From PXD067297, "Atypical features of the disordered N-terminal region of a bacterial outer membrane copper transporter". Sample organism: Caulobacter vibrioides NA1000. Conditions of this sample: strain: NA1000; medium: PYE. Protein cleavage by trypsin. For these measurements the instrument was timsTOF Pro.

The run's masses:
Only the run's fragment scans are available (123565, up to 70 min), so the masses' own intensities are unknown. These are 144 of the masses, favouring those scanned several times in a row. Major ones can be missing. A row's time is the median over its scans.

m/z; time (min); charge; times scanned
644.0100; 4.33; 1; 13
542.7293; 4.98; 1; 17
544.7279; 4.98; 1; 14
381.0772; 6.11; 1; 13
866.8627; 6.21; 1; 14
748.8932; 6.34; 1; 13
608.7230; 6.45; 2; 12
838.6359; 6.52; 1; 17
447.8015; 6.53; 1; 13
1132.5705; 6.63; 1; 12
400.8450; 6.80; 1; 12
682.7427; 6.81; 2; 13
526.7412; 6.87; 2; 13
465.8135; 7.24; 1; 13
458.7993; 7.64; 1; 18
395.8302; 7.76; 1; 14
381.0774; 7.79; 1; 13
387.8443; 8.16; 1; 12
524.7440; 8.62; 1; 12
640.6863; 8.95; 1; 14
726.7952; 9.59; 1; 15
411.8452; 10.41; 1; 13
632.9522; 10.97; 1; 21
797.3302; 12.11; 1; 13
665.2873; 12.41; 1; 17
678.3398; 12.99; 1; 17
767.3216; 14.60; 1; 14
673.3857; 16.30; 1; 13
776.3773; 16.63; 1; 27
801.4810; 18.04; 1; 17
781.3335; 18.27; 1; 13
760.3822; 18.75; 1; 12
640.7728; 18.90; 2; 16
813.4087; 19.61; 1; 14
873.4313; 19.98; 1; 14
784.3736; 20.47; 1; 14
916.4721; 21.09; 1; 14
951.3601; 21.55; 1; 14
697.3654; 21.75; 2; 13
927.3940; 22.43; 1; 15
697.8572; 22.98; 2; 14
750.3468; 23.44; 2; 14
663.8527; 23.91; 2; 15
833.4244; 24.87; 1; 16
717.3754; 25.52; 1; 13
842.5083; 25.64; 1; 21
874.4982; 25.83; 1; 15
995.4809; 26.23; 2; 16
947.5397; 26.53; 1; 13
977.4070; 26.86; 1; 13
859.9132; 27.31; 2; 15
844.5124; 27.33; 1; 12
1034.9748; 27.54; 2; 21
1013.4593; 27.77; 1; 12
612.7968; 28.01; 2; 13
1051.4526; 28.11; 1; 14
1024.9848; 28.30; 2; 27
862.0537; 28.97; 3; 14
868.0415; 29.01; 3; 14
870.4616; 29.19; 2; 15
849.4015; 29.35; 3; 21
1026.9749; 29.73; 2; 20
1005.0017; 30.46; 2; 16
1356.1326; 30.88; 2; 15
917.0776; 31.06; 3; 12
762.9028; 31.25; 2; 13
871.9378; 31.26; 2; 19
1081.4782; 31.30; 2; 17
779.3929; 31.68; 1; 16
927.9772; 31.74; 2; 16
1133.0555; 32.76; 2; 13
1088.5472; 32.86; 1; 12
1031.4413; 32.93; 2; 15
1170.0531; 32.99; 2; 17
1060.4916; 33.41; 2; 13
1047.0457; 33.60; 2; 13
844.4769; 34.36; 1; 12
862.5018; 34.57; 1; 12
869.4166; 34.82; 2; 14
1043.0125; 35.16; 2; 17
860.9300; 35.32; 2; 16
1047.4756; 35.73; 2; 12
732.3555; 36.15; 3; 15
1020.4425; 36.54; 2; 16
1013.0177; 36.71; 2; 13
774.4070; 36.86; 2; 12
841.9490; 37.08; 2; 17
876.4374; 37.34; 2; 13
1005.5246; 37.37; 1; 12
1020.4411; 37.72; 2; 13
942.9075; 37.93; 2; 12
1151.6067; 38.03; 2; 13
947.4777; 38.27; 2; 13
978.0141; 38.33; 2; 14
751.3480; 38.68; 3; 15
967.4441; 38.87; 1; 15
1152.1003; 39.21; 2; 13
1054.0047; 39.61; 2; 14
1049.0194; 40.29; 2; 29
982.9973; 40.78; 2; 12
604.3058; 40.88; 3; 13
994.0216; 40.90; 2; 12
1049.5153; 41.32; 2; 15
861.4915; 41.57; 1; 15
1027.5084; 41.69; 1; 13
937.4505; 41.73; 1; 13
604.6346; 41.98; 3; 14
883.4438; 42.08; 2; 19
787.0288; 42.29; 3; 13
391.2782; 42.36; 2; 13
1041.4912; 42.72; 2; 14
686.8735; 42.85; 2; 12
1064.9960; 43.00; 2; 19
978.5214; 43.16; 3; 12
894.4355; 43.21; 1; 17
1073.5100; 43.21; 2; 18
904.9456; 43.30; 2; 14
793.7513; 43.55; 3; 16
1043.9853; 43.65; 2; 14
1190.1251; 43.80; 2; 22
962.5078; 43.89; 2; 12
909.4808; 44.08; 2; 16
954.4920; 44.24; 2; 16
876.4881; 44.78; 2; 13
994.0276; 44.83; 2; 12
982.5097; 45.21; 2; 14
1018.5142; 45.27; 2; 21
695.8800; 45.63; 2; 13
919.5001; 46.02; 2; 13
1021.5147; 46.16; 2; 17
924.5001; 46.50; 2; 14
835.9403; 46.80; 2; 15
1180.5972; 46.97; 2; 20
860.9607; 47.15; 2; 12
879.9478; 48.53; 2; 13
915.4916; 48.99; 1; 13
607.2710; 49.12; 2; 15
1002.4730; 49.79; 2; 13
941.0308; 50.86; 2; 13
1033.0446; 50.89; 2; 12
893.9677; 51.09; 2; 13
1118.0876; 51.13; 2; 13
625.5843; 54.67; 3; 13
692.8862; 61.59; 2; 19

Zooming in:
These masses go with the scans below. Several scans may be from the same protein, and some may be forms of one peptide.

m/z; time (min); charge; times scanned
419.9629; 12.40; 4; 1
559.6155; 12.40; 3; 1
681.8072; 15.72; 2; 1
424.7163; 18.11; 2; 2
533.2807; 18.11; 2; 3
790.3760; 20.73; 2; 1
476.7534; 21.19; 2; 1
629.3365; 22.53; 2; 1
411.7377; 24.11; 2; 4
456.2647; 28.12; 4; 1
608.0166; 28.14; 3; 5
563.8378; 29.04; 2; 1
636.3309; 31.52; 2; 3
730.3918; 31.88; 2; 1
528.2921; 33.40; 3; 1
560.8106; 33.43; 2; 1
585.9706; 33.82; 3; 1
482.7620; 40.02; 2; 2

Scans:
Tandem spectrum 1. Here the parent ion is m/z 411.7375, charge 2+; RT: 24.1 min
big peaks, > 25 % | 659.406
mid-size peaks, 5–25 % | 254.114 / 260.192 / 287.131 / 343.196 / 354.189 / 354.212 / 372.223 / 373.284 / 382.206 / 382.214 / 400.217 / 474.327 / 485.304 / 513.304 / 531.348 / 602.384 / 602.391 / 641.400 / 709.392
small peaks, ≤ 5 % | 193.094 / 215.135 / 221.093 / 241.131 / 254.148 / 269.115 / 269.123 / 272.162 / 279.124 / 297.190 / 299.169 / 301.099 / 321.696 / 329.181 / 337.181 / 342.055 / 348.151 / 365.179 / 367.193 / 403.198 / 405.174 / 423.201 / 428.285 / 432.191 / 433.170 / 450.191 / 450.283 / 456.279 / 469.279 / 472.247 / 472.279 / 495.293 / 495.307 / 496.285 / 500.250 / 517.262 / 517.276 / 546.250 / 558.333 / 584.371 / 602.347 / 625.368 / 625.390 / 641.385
Peptide: YGAGTLIK
Confidence: very strong, 99%
Source protein: Acetylglutamate kinase (argB, B8GYF5)
Annotation: 659.406 y7, 531.348 y5, 602.384 y6, 474.327 y4, 260.192 y2, 343.196 internal AGTL, 373.284 y3, 641.400 y7-H2O, 254.148 internal GTL-H2O, 221.093 b2, 321.696 y7-NH3++, 272.162 internal GTL, 432.191 b5-H2O, 584.371 y6-H2O, 450.191 b5, 193.094 a2

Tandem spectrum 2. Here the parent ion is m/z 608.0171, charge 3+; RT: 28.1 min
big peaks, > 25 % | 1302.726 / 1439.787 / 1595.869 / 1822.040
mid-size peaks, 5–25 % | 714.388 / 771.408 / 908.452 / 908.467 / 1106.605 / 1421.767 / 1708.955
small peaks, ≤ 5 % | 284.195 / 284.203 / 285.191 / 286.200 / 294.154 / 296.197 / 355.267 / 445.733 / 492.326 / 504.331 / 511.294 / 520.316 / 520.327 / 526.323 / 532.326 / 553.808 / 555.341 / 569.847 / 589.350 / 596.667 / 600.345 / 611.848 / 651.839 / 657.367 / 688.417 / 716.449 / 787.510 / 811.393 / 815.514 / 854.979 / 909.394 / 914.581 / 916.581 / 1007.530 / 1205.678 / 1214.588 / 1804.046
Peptide: LLGVHPVVVHGGGPQISR
Confidence: very strong, 99%
Source protein: Acetylglutamate kinase (argB, B8GYF5)
Annotation: 1822.040 precursor, 1302.726 y13, 1439.787 y14, 1595.869 y16, 1708.955 y17, 771.408 y8, 908.467 y9, 714.388 y7, 1421.767 y14-H2O, 1106.605 y11, 914.581 b9, 532.326 internal PVVVH, 657.367 y6, 526.323 b10++, 492.326 a5, 611.848 b13++, 284.195 b3, 296.197 internal PVV, 716.449 b7, 815.514 b8, 600.345 y5, 553.808 y11++, 1205.678 y12, 1007.530 y10, 520.327 b5, 294.154 internal GVH, 445.733 y9-H2O++, 854.979 y17++

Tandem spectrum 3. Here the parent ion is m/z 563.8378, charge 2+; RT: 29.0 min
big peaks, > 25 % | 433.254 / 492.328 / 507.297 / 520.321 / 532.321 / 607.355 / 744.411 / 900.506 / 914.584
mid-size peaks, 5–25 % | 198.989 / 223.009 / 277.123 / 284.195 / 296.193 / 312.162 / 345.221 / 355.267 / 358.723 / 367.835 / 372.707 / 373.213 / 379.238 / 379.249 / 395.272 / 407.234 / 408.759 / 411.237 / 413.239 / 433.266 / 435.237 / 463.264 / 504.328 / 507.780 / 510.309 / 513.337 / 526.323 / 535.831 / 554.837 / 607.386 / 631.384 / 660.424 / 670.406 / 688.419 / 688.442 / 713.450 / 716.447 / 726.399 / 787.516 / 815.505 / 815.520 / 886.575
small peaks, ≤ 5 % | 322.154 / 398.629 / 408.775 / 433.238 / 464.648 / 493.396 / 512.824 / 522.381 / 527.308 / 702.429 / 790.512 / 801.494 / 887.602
Relative to scan 2, the neutral mass is about 695.37 Da lighter. Recurring here: that scan's b3, b5, b7, b8, b9 and b10++. Shifted by that mass: that scan's y10 to 312.162 (y3 here), y11 to 411.237 (y4 here), y12 to 510.309 (y5 here), y13 to 607.355 (y6 here), y14 to 744.411 (y7 here).
Peptide: LLGVHPVVVHG
Confidence: very strong, 99%
Source protein: Acetylglutamate kinase (argB, B8GYF5)
Annotation: 607.355 y6, 914.584 b9, 900.506 y9, 532.321 internal PVVVH, 744.411 y7, 520.321 b5, 507.297 y10++, 492.328 a5, 433.254 internal VHPV, 716.447 b7, 312.162 y3, 815.520 b8, 284.195 b3, 526.323 b10++, 411.237 y4, 510.309 y5, 554.837 precursor-H2O++, 372.707 y7++, 787.516 a8, 358.723 b7++

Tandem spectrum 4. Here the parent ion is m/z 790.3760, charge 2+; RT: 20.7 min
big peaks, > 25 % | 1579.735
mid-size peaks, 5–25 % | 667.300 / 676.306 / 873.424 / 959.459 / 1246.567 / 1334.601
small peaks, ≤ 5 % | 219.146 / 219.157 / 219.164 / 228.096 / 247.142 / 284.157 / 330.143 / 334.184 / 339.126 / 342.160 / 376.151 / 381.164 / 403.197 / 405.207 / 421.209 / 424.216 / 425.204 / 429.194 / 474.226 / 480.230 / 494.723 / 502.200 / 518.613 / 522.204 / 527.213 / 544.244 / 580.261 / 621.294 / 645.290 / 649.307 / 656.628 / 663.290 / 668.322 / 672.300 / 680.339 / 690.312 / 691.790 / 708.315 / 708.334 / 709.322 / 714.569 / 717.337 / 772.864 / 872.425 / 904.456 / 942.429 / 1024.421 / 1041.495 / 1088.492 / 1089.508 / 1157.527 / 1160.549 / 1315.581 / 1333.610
Peptide: FVSSAESPVHDNYK
Confidence: very strong, 99%
Source protein: 2-nitropropane dioxygenase family protein (CCNA_01641, A0A0H3C7X3)
Annotation: 1579.735 precursor, 667.300 y12++, 676.306 y5, 959.459 y8, 1246.567 y11, 1333.610 y12, 872.425 y7, 474.226 b5-H2O, 247.142 b2, 708.315 b7, 480.230 y8++, 424.216 y3, 621.294 b6, 1088.492 y9, 580.261 y10++, 708.334 y13-NH3++, 690.312 b7-H2O, 334.184 internal PVH, 904.456 b9, 1315.581 y12-H2O, 942.429 y8-NH3, 403.197 b4-H2O, 1041.495 b10, 219.146 a2, 421.209 b4, 284.157 internal SPV

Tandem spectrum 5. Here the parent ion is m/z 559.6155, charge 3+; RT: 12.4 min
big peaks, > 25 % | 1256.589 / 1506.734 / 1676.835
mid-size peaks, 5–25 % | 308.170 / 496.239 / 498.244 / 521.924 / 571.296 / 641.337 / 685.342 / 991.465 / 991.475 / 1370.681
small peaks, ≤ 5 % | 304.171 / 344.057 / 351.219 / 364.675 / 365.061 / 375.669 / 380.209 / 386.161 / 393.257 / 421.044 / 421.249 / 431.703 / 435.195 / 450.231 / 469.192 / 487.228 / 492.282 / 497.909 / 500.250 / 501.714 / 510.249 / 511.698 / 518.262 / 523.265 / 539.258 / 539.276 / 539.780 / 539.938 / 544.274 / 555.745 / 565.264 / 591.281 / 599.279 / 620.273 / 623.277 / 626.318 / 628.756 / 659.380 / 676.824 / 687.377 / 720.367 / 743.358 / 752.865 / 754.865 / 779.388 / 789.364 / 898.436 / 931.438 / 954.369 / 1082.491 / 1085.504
Peptide: IGHIAGHPDHAASTHR
Confidence: very strong, 99%
Source protein: LacI-family transcriptional regulator (CCNA_01020, A0A0H3C5A4)
Annotation: 1676.835 precursor, 1506.734 y14, 1256.589 y12, 496.239 y9++, 521.924 y15+++, 685.342 y13++, 571.296 y5, 308.170 b3, 991.475 y9, 779.388 y7, 518.262 b10++, 620.273 y12-NH3++, 898.436 b9, 487.228 y9-H2O++, 676.824 y13-NH3++, 421.249 b4, 500.250 y4

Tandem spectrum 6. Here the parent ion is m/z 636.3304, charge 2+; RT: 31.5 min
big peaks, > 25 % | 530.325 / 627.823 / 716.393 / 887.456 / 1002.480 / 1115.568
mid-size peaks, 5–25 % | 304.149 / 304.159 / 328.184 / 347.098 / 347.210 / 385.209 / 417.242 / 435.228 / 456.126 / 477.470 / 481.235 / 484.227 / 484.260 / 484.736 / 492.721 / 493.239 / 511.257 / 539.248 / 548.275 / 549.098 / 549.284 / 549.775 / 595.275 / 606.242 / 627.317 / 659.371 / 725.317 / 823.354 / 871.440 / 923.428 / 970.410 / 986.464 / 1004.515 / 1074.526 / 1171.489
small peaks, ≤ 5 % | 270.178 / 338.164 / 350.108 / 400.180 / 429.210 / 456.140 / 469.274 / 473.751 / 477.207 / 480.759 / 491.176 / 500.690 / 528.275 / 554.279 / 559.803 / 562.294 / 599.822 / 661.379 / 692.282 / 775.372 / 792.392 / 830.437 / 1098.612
Peptide: GVLDGNGELIRE
Confidence: very strong, 99%
Source protein: Acetylglutamate kinase (argB, B8GYF5)
Annotation: 1115.568 y10, 1002.480 y9, 887.456 y8, 716.393 y6, 530.325 y4, 627.823 precursor-NH3++, 725.317 b8-NH3, 659.371 y5, 549.284 y10-H2O++, 417.242 y3, 304.159 y2, 549.775 y10-NH3++, 595.275 b7-H2O, 539.248 b6-NH3, 493.239 y9-NH3++, 627.317 precursor-H2O++, 328.184 internal VLD, 385.209 b4, 435.228 y8-H2O++, 400.180 internal LDGN, 270.178 b3, 830.437 y7

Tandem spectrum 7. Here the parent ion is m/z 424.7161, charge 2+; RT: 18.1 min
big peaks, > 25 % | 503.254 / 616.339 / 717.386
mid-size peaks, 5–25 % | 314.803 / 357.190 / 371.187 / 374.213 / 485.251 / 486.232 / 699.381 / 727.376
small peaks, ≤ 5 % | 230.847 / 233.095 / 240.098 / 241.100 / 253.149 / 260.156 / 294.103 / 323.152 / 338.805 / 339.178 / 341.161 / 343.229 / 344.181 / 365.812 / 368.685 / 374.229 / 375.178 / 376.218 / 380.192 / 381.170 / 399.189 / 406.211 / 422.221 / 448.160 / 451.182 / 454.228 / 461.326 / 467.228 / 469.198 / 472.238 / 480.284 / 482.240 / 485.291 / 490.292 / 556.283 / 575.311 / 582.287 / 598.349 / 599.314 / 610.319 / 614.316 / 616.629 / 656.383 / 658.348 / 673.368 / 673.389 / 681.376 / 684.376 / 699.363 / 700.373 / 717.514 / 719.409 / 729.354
Peptide: MTIEQAR
Confidence: very strong, 98%
Source protein: Acetylglutamate kinase (argB, B8GYF5)
Annotation: 717.386 y6, 616.339 y5, 503.254 y4, 374.213 y3, 357.190 y3-NH3, 486.232 y4-NH3, 699.381 y6-H2O, 472.238 internal TIEQ, 233.095 b2, 344.181 internal TIE, 599.314 y5-NH3

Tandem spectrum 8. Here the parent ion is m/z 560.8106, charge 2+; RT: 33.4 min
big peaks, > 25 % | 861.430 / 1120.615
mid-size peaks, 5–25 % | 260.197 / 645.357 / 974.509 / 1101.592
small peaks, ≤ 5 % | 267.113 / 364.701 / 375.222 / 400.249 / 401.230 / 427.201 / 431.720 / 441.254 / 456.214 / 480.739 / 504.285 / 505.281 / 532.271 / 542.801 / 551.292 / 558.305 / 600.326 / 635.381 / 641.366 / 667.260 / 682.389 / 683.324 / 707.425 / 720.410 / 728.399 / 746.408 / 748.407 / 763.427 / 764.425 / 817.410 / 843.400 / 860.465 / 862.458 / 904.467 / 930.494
Peptide: RMLMLTDIK
Confidence: very strong, 99%
Source protein: Acetylglutamate kinase (argB, B8GYF5)
Annotation: 1120.615 precursor, 861.430 b7, 645.357 b5, 260.197 y2, 974.509 b8, 532.271 b4, 401.230 b3, 746.408 b6, 728.399 b6-H2O, 375.222 y3, 364.701 b6-H2O++

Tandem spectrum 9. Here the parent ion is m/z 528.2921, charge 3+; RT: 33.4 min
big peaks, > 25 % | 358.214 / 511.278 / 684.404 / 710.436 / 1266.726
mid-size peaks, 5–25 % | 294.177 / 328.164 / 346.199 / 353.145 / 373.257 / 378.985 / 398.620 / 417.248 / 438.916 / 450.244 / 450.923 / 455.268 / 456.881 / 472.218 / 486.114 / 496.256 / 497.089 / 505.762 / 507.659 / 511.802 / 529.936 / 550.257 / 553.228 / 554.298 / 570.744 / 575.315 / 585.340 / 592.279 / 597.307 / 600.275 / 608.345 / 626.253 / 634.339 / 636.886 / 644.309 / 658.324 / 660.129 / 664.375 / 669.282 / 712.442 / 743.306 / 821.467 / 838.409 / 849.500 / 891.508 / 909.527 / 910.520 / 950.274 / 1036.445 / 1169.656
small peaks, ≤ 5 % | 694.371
Peptide: TNTPFLAQHSLVVR
Confidence: very strong, 99%
Source protein: LacI-family transcriptional regulator (CCNA_01020, A0A0H3C5A4)
Annotation: 1266.726 y11, 684.404 y12++, 358.214 internal PFL, 710.436 y6, 511.802 y9++, 505.762 b9++, 891.508 y8-H2O, 455.268 y8++, 373.257 y3, 585.340 y10++, 1169.656 y10, 597.307 b11-NH3++, 821.467 y7-NH3, 450.244 internal LAQH, 909.527 y8, 694.371 internal PFLAQH

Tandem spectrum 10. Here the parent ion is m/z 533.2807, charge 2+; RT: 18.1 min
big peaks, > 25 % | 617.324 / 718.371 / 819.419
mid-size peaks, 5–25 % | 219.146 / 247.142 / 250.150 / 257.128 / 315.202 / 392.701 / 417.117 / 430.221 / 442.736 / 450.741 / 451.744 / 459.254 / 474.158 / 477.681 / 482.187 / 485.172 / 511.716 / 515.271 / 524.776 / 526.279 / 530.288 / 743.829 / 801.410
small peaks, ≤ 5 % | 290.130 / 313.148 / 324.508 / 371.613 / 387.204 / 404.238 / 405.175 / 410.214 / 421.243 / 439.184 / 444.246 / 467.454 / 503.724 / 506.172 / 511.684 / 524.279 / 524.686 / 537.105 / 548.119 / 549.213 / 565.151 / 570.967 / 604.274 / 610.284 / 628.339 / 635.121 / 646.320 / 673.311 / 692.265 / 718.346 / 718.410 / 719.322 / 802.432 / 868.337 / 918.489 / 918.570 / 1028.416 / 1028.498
Peptide: FVTTSAGSPAK
Confidence: very strong, 99%
Source protein: 2-nitropropane dioxygenase family protein (CCNA_01641, A0A0H3C7X3)
Annotation: 819.419 y9, 617.324 y7, 718.371 y8, 530.288 y6, 315.202 y3, 247.142 b2, 459.254 y5, 801.410 y9-H2O, 219.146 a2, 450.741 y10-H2O++, 524.279 precursor-H2O++, 410.214 y9++, 646.320 b7-H2O, 313.148 internal AGSP, 918.489 y10

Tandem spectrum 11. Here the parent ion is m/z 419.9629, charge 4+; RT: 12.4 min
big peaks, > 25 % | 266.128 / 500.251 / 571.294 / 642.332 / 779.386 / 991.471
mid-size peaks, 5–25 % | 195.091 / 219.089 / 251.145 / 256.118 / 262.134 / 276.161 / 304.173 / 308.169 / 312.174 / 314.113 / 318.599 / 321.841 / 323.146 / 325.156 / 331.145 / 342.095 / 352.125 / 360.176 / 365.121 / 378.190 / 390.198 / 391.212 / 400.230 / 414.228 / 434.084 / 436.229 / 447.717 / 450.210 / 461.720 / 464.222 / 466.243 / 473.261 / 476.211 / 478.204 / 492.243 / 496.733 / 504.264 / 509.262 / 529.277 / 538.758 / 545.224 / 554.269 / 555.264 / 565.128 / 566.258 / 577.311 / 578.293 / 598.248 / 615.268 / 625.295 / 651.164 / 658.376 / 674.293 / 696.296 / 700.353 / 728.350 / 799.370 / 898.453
The same neutral mass as scan 5, in a different charge state and at about the same time. Shared peaks include that scan's b3, b9, y4, y5, y7 and y9.
Peptide: IGHIAGHPDHAASTHR
Confidence: very strong, 99%
Source protein: LacI-family transcriptional regulator (CCNA_01020, A0A0H3C5A4)
Annotation: 571.294 y5, 642.332 y6, 991.471 y9, 500.251 y4, 779.386 y7, 898.453 b9, 312.174 y2, 554.269 y5-NH3, 447.717 y8++, 308.169 b3, 625.295 y6-NH3, 509.262 b10-H2O++, 390.198 y7++

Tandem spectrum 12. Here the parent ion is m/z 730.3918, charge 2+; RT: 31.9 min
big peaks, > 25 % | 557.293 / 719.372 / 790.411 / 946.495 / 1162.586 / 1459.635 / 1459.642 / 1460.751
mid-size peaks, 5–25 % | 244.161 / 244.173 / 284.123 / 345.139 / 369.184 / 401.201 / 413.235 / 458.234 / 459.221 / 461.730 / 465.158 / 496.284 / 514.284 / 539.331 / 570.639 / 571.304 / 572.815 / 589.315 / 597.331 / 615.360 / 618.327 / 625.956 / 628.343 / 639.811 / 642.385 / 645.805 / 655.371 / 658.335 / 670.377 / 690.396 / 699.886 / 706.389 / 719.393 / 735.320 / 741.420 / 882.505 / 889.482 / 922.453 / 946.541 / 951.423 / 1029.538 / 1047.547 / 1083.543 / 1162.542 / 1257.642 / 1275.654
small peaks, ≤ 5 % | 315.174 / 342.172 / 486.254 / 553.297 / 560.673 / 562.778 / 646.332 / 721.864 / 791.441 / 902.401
Peptide: ALIDTGVATGGM[Oxidation]IPK
Confidence: very strong, 99%
Source protein: Acetylglutamate kinase (argB, B8GYF5)
Annotation: 790.411 y8, 719.372 y7, 946.495 y10, 1162.586 y12, 1047.547 y11, 882.505 y10-CH4SO, 514.284 b5, 1275.654 y13, 618.327 y6, 571.304 b6, 670.377 b7, 1257.642 y13-H2O, 1029.538 y11-H2O, 889.482 y9, 413.235 b4, 496.284 b5-H2O, 655.371 y7-CH4SO, 741.420 b8, 244.161 y2, 553.297 b6-H2O

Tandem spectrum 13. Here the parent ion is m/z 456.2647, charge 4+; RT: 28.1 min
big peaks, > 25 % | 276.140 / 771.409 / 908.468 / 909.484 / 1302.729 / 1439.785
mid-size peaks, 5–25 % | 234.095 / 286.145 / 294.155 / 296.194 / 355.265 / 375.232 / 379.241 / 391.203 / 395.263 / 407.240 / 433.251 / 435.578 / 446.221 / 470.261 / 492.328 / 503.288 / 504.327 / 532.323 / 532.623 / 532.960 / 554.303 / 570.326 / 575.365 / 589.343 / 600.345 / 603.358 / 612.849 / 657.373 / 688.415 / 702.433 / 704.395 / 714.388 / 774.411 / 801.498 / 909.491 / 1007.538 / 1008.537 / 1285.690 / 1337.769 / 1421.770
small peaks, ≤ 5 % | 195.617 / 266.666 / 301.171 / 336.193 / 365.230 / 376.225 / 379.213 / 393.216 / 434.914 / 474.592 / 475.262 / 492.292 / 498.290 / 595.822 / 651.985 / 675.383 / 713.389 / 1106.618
The same neutral mass as scan 2, in a different charge state and at about the same time. The peaks in common include scan 2's y6, y7, y8, y9, y10, y11, y13 and y14.
Peptide: LLGVHPVVVHGGGPQISR
Confidence: very strong, 99%
Source protein: Acetylglutamate kinase (argB, B8GYF5)
Annotation: 771.409 y8, 908.468 y9, 1302.729 y13, 1439.785 y14, 714.388 y7, 532.323 internal PVVVH, 1421.770 y14-H2O, 589.343 internal PVVVHG, 570.326 y17+++, 407.240 internal LGVH, 1285.690 y13-NH3, 395.263 internal PVVV, 532.960 y16+++ M+1, 446.221 y9-NH3++, 375.232 y3, 503.288 y4, 294.155 internal GVH, 1007.538 y10, 657.373 y6, 532.623 y16+++, 600.345 y5, 1106.618 y11, 434.914 y13+++

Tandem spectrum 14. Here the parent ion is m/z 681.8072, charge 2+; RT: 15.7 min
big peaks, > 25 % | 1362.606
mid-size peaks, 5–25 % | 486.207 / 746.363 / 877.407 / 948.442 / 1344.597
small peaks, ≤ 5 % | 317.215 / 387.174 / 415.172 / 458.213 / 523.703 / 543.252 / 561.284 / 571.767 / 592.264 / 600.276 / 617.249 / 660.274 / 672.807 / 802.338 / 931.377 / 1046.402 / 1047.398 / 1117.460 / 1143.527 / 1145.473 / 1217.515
Peptide: YGGHAMGQEDVAK
Confidence: very strong, 99%
Source protein: Acetylglutamate kinase (argB, B8GYF5)
Annotation: 1362.606 precursor, 746.363 y7, 948.442 y9, 877.407 y8, 486.207 b5, 617.249 b6, 387.174 a4, 523.703 b10++, 415.172 b4, 571.767 y11++, 1145.473 b11, 1046.402 b10, 672.807 precursor-H2O++, 931.377 b9, 543.252 y10++, 317.215 y3, 600.276 y12++, 561.284 y5, 802.338 b8, 458.213 a5

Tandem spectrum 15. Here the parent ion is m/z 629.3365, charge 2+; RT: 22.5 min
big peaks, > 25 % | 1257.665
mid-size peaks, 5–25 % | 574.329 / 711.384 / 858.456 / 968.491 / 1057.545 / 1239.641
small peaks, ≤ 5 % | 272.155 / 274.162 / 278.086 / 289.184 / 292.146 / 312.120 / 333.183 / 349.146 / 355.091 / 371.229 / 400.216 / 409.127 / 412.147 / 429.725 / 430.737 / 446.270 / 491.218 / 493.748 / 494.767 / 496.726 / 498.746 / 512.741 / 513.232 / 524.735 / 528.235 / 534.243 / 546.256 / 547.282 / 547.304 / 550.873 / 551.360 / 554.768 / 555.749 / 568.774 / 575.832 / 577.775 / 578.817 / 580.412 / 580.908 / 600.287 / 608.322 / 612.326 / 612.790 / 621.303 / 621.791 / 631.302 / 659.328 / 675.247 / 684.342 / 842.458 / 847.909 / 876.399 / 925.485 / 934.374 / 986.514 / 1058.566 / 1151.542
Peptide: TVAQFHQITGR
Confidence: very strong, 99%
Source protein: 2-nitropropane dioxygenase family protein (CCNA_01641, A0A0H3C7X3)
Annotation: 1257.665 precursor, 1057.545 y9, 858.456 y7, 574.329 y5, 968.491 y8-H2O, 711.384 y6, 446.270 y4, 547.282 b5, 272.155 b3, 925.485 b8, 986.514 y8, 400.216 b4, 578.817 y10++, 684.342 b6, 429.725 y7++, 333.183 y3

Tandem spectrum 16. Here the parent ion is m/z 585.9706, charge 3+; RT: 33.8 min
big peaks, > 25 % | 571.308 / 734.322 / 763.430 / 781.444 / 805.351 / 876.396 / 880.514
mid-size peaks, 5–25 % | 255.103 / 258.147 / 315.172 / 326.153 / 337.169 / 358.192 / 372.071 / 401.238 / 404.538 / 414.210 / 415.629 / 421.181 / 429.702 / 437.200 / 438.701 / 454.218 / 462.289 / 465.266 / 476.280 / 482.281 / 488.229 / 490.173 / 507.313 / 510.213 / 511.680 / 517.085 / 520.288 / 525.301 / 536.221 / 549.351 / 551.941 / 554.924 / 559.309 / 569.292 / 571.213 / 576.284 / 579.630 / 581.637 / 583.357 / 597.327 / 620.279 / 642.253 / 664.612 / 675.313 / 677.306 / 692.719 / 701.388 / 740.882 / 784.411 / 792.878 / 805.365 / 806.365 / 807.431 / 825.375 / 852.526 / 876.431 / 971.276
Peptide: EKVDVPLVAAGGIC[Carbamidomethyl]DGR
Confidence: very strong, 99%
Source protein: 2-nitropropane dioxygenase family protein (CCNA_01641, A0A0H3C7X3)
Annotation: 734.322 y7, 781.444 b7, 876.396 y9, 763.430 b7-H2O, 571.308 b5, 880.514 b8, 438.701 y9++, 620.279 y5, 677.306 y6, 490.173 y4-NH3, 488.229 y10++, 476.280 b9++, 805.365 y8, 429.702 y9-H2O++, 740.882 y15-H2O++, 258.147 b2

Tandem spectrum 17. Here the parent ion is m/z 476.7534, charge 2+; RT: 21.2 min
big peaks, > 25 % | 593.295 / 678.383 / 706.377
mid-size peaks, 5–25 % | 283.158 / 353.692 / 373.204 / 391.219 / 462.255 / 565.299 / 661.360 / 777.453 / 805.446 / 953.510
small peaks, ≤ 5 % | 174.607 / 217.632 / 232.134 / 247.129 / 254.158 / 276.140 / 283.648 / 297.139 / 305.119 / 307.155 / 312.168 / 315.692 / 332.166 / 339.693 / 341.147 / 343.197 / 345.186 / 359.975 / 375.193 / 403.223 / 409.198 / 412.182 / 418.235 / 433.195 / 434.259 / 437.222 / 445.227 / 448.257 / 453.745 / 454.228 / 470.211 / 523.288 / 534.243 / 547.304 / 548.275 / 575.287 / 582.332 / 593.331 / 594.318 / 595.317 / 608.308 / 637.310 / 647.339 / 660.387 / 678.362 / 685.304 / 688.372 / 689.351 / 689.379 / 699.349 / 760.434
Peptide: RPHAMLVE
Confidence: very strong, 98%
Source protein: Acetylglutamate kinase (argB, B8GYF5)
Annotation: 706.377 b6, 593.295 b5, 678.383 a6, 462.255 b4, 805.446 b7, 777.453 a7, 565.299 a5, 353.692 b6++, 391.219 b3, 373.204 b3-H2O, 434.259 a4, 699.349 y6, 689.351 b6-NH3, 247.129 y2, 575.287 b5-H2O, 445.227 b4-NH3, 254.158 b2, 345.186 b6-NH3++, 403.223 b7++, 688.372 b6-H2O

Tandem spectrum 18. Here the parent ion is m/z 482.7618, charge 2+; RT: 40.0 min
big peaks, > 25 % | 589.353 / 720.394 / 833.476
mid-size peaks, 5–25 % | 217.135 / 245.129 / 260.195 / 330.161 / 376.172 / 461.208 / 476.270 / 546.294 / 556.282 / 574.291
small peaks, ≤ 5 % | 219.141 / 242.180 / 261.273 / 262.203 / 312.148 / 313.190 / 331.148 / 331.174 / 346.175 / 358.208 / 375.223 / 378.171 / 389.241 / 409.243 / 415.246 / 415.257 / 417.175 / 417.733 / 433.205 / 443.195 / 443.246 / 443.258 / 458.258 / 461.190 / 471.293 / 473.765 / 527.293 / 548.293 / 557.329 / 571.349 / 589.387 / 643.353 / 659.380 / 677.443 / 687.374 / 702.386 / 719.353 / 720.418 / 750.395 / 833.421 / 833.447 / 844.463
Against scan 8, this peptide measures about 156.10 Da lighter. Shared peaks include that scan's y2 and y3. Moved by the same mass: scan 8's b3 to 245.129 (b2 here), b4 to 376.172 (b3 here).
Peptide: MLMLTDIK
Confidence: very strong, 99%
Source protein: Acetylglutamate kinase (argB, B8GYF5)
Annotation: 720.394 y6, 589.353 y5, 833.476 y7, 476.270 y4, 245.129 b2, 376.172 b3, 461.208 internal MLTD, 217.135 a2, 260.195 y2, 443.246 internal LTDI, 375.223 y3, 571.349 y5-H2O, 458.258 y4-H2O, 702.386 y6-H2O, 346.175 internal MLT

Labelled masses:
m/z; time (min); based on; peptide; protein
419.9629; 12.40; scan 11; IGHIAGHPDHAASTHR; LacI-family transcriptional regulator (A0A0H3C5A4)
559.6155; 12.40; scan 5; IGHIAGHPDHAASTHR; LacI-family transcriptional regulator (A0A0H3C5A4)
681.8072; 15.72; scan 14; YGGHAMGQEDVAK; argB
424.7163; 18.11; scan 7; MTIEQAR; argB
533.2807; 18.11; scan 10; FVTTSAGSPAK; 2-nitropropane dioxygenase family protein (A0A0H3C7X3)
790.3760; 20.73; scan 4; FVSSAESPVHDNYK; 2-nitropropane dioxygenase family protein (A0A0H3C7X3)
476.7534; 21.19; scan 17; RPHAMLVE; argB
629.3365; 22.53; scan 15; TVAQFHQITGR; 2-nitropropane dioxygenase family protein (A0A0H3C7X3)
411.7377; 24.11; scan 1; YGAGTLIK; argB
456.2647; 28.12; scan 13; LLGVHPVVVHGGGPQISR; argB
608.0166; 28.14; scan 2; LLGVHPVVVHGGGPQISR; argB
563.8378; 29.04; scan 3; LLGVHPVVVHG; argB
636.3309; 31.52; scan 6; GVLDGNGELIRE; argB
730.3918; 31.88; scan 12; ALIDTGVATGGM[Oxidation]IPK; argB
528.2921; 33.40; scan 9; TNTPFLAQHSLVVR; LacI-family transcriptional regulator (A0A0H3C5A4)
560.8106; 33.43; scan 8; RMLMLTDIK; argB
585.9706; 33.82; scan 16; EKVDVPLVAAGGIC[Carbamidomethyl]DGR; 2-nitropropane dioxygenase family protein (A0A0H3C7X3)
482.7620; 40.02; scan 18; MLMLTDIK; argB

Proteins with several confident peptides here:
- Scans 1, 2, 3, 6, 7, 8, 12, 13, 14, 17 and 18: 10 peptides of Acetylglutamate kinase (argB, B8GYF5). These scans cover residues 35-47, 58-75, 220-262, 284-291 and 296-303 of its 304 residues.
- Scans 4, 10, 15 and 16: 4 peptides of 2-nitropropane dioxygenase family protein (CCNA_01641, A0A0H3C7X3). These scans cover residues 90-100, 160-176, 195-208 and 291-301 of its 311 residues.
- Scans 5, 9 and 11: 2 peptides of LacI-family transcriptional regulator (CCNA_01020, A0A0H3C5A4). These scans cover residues 181-196 and 318-331 of its 347 residues.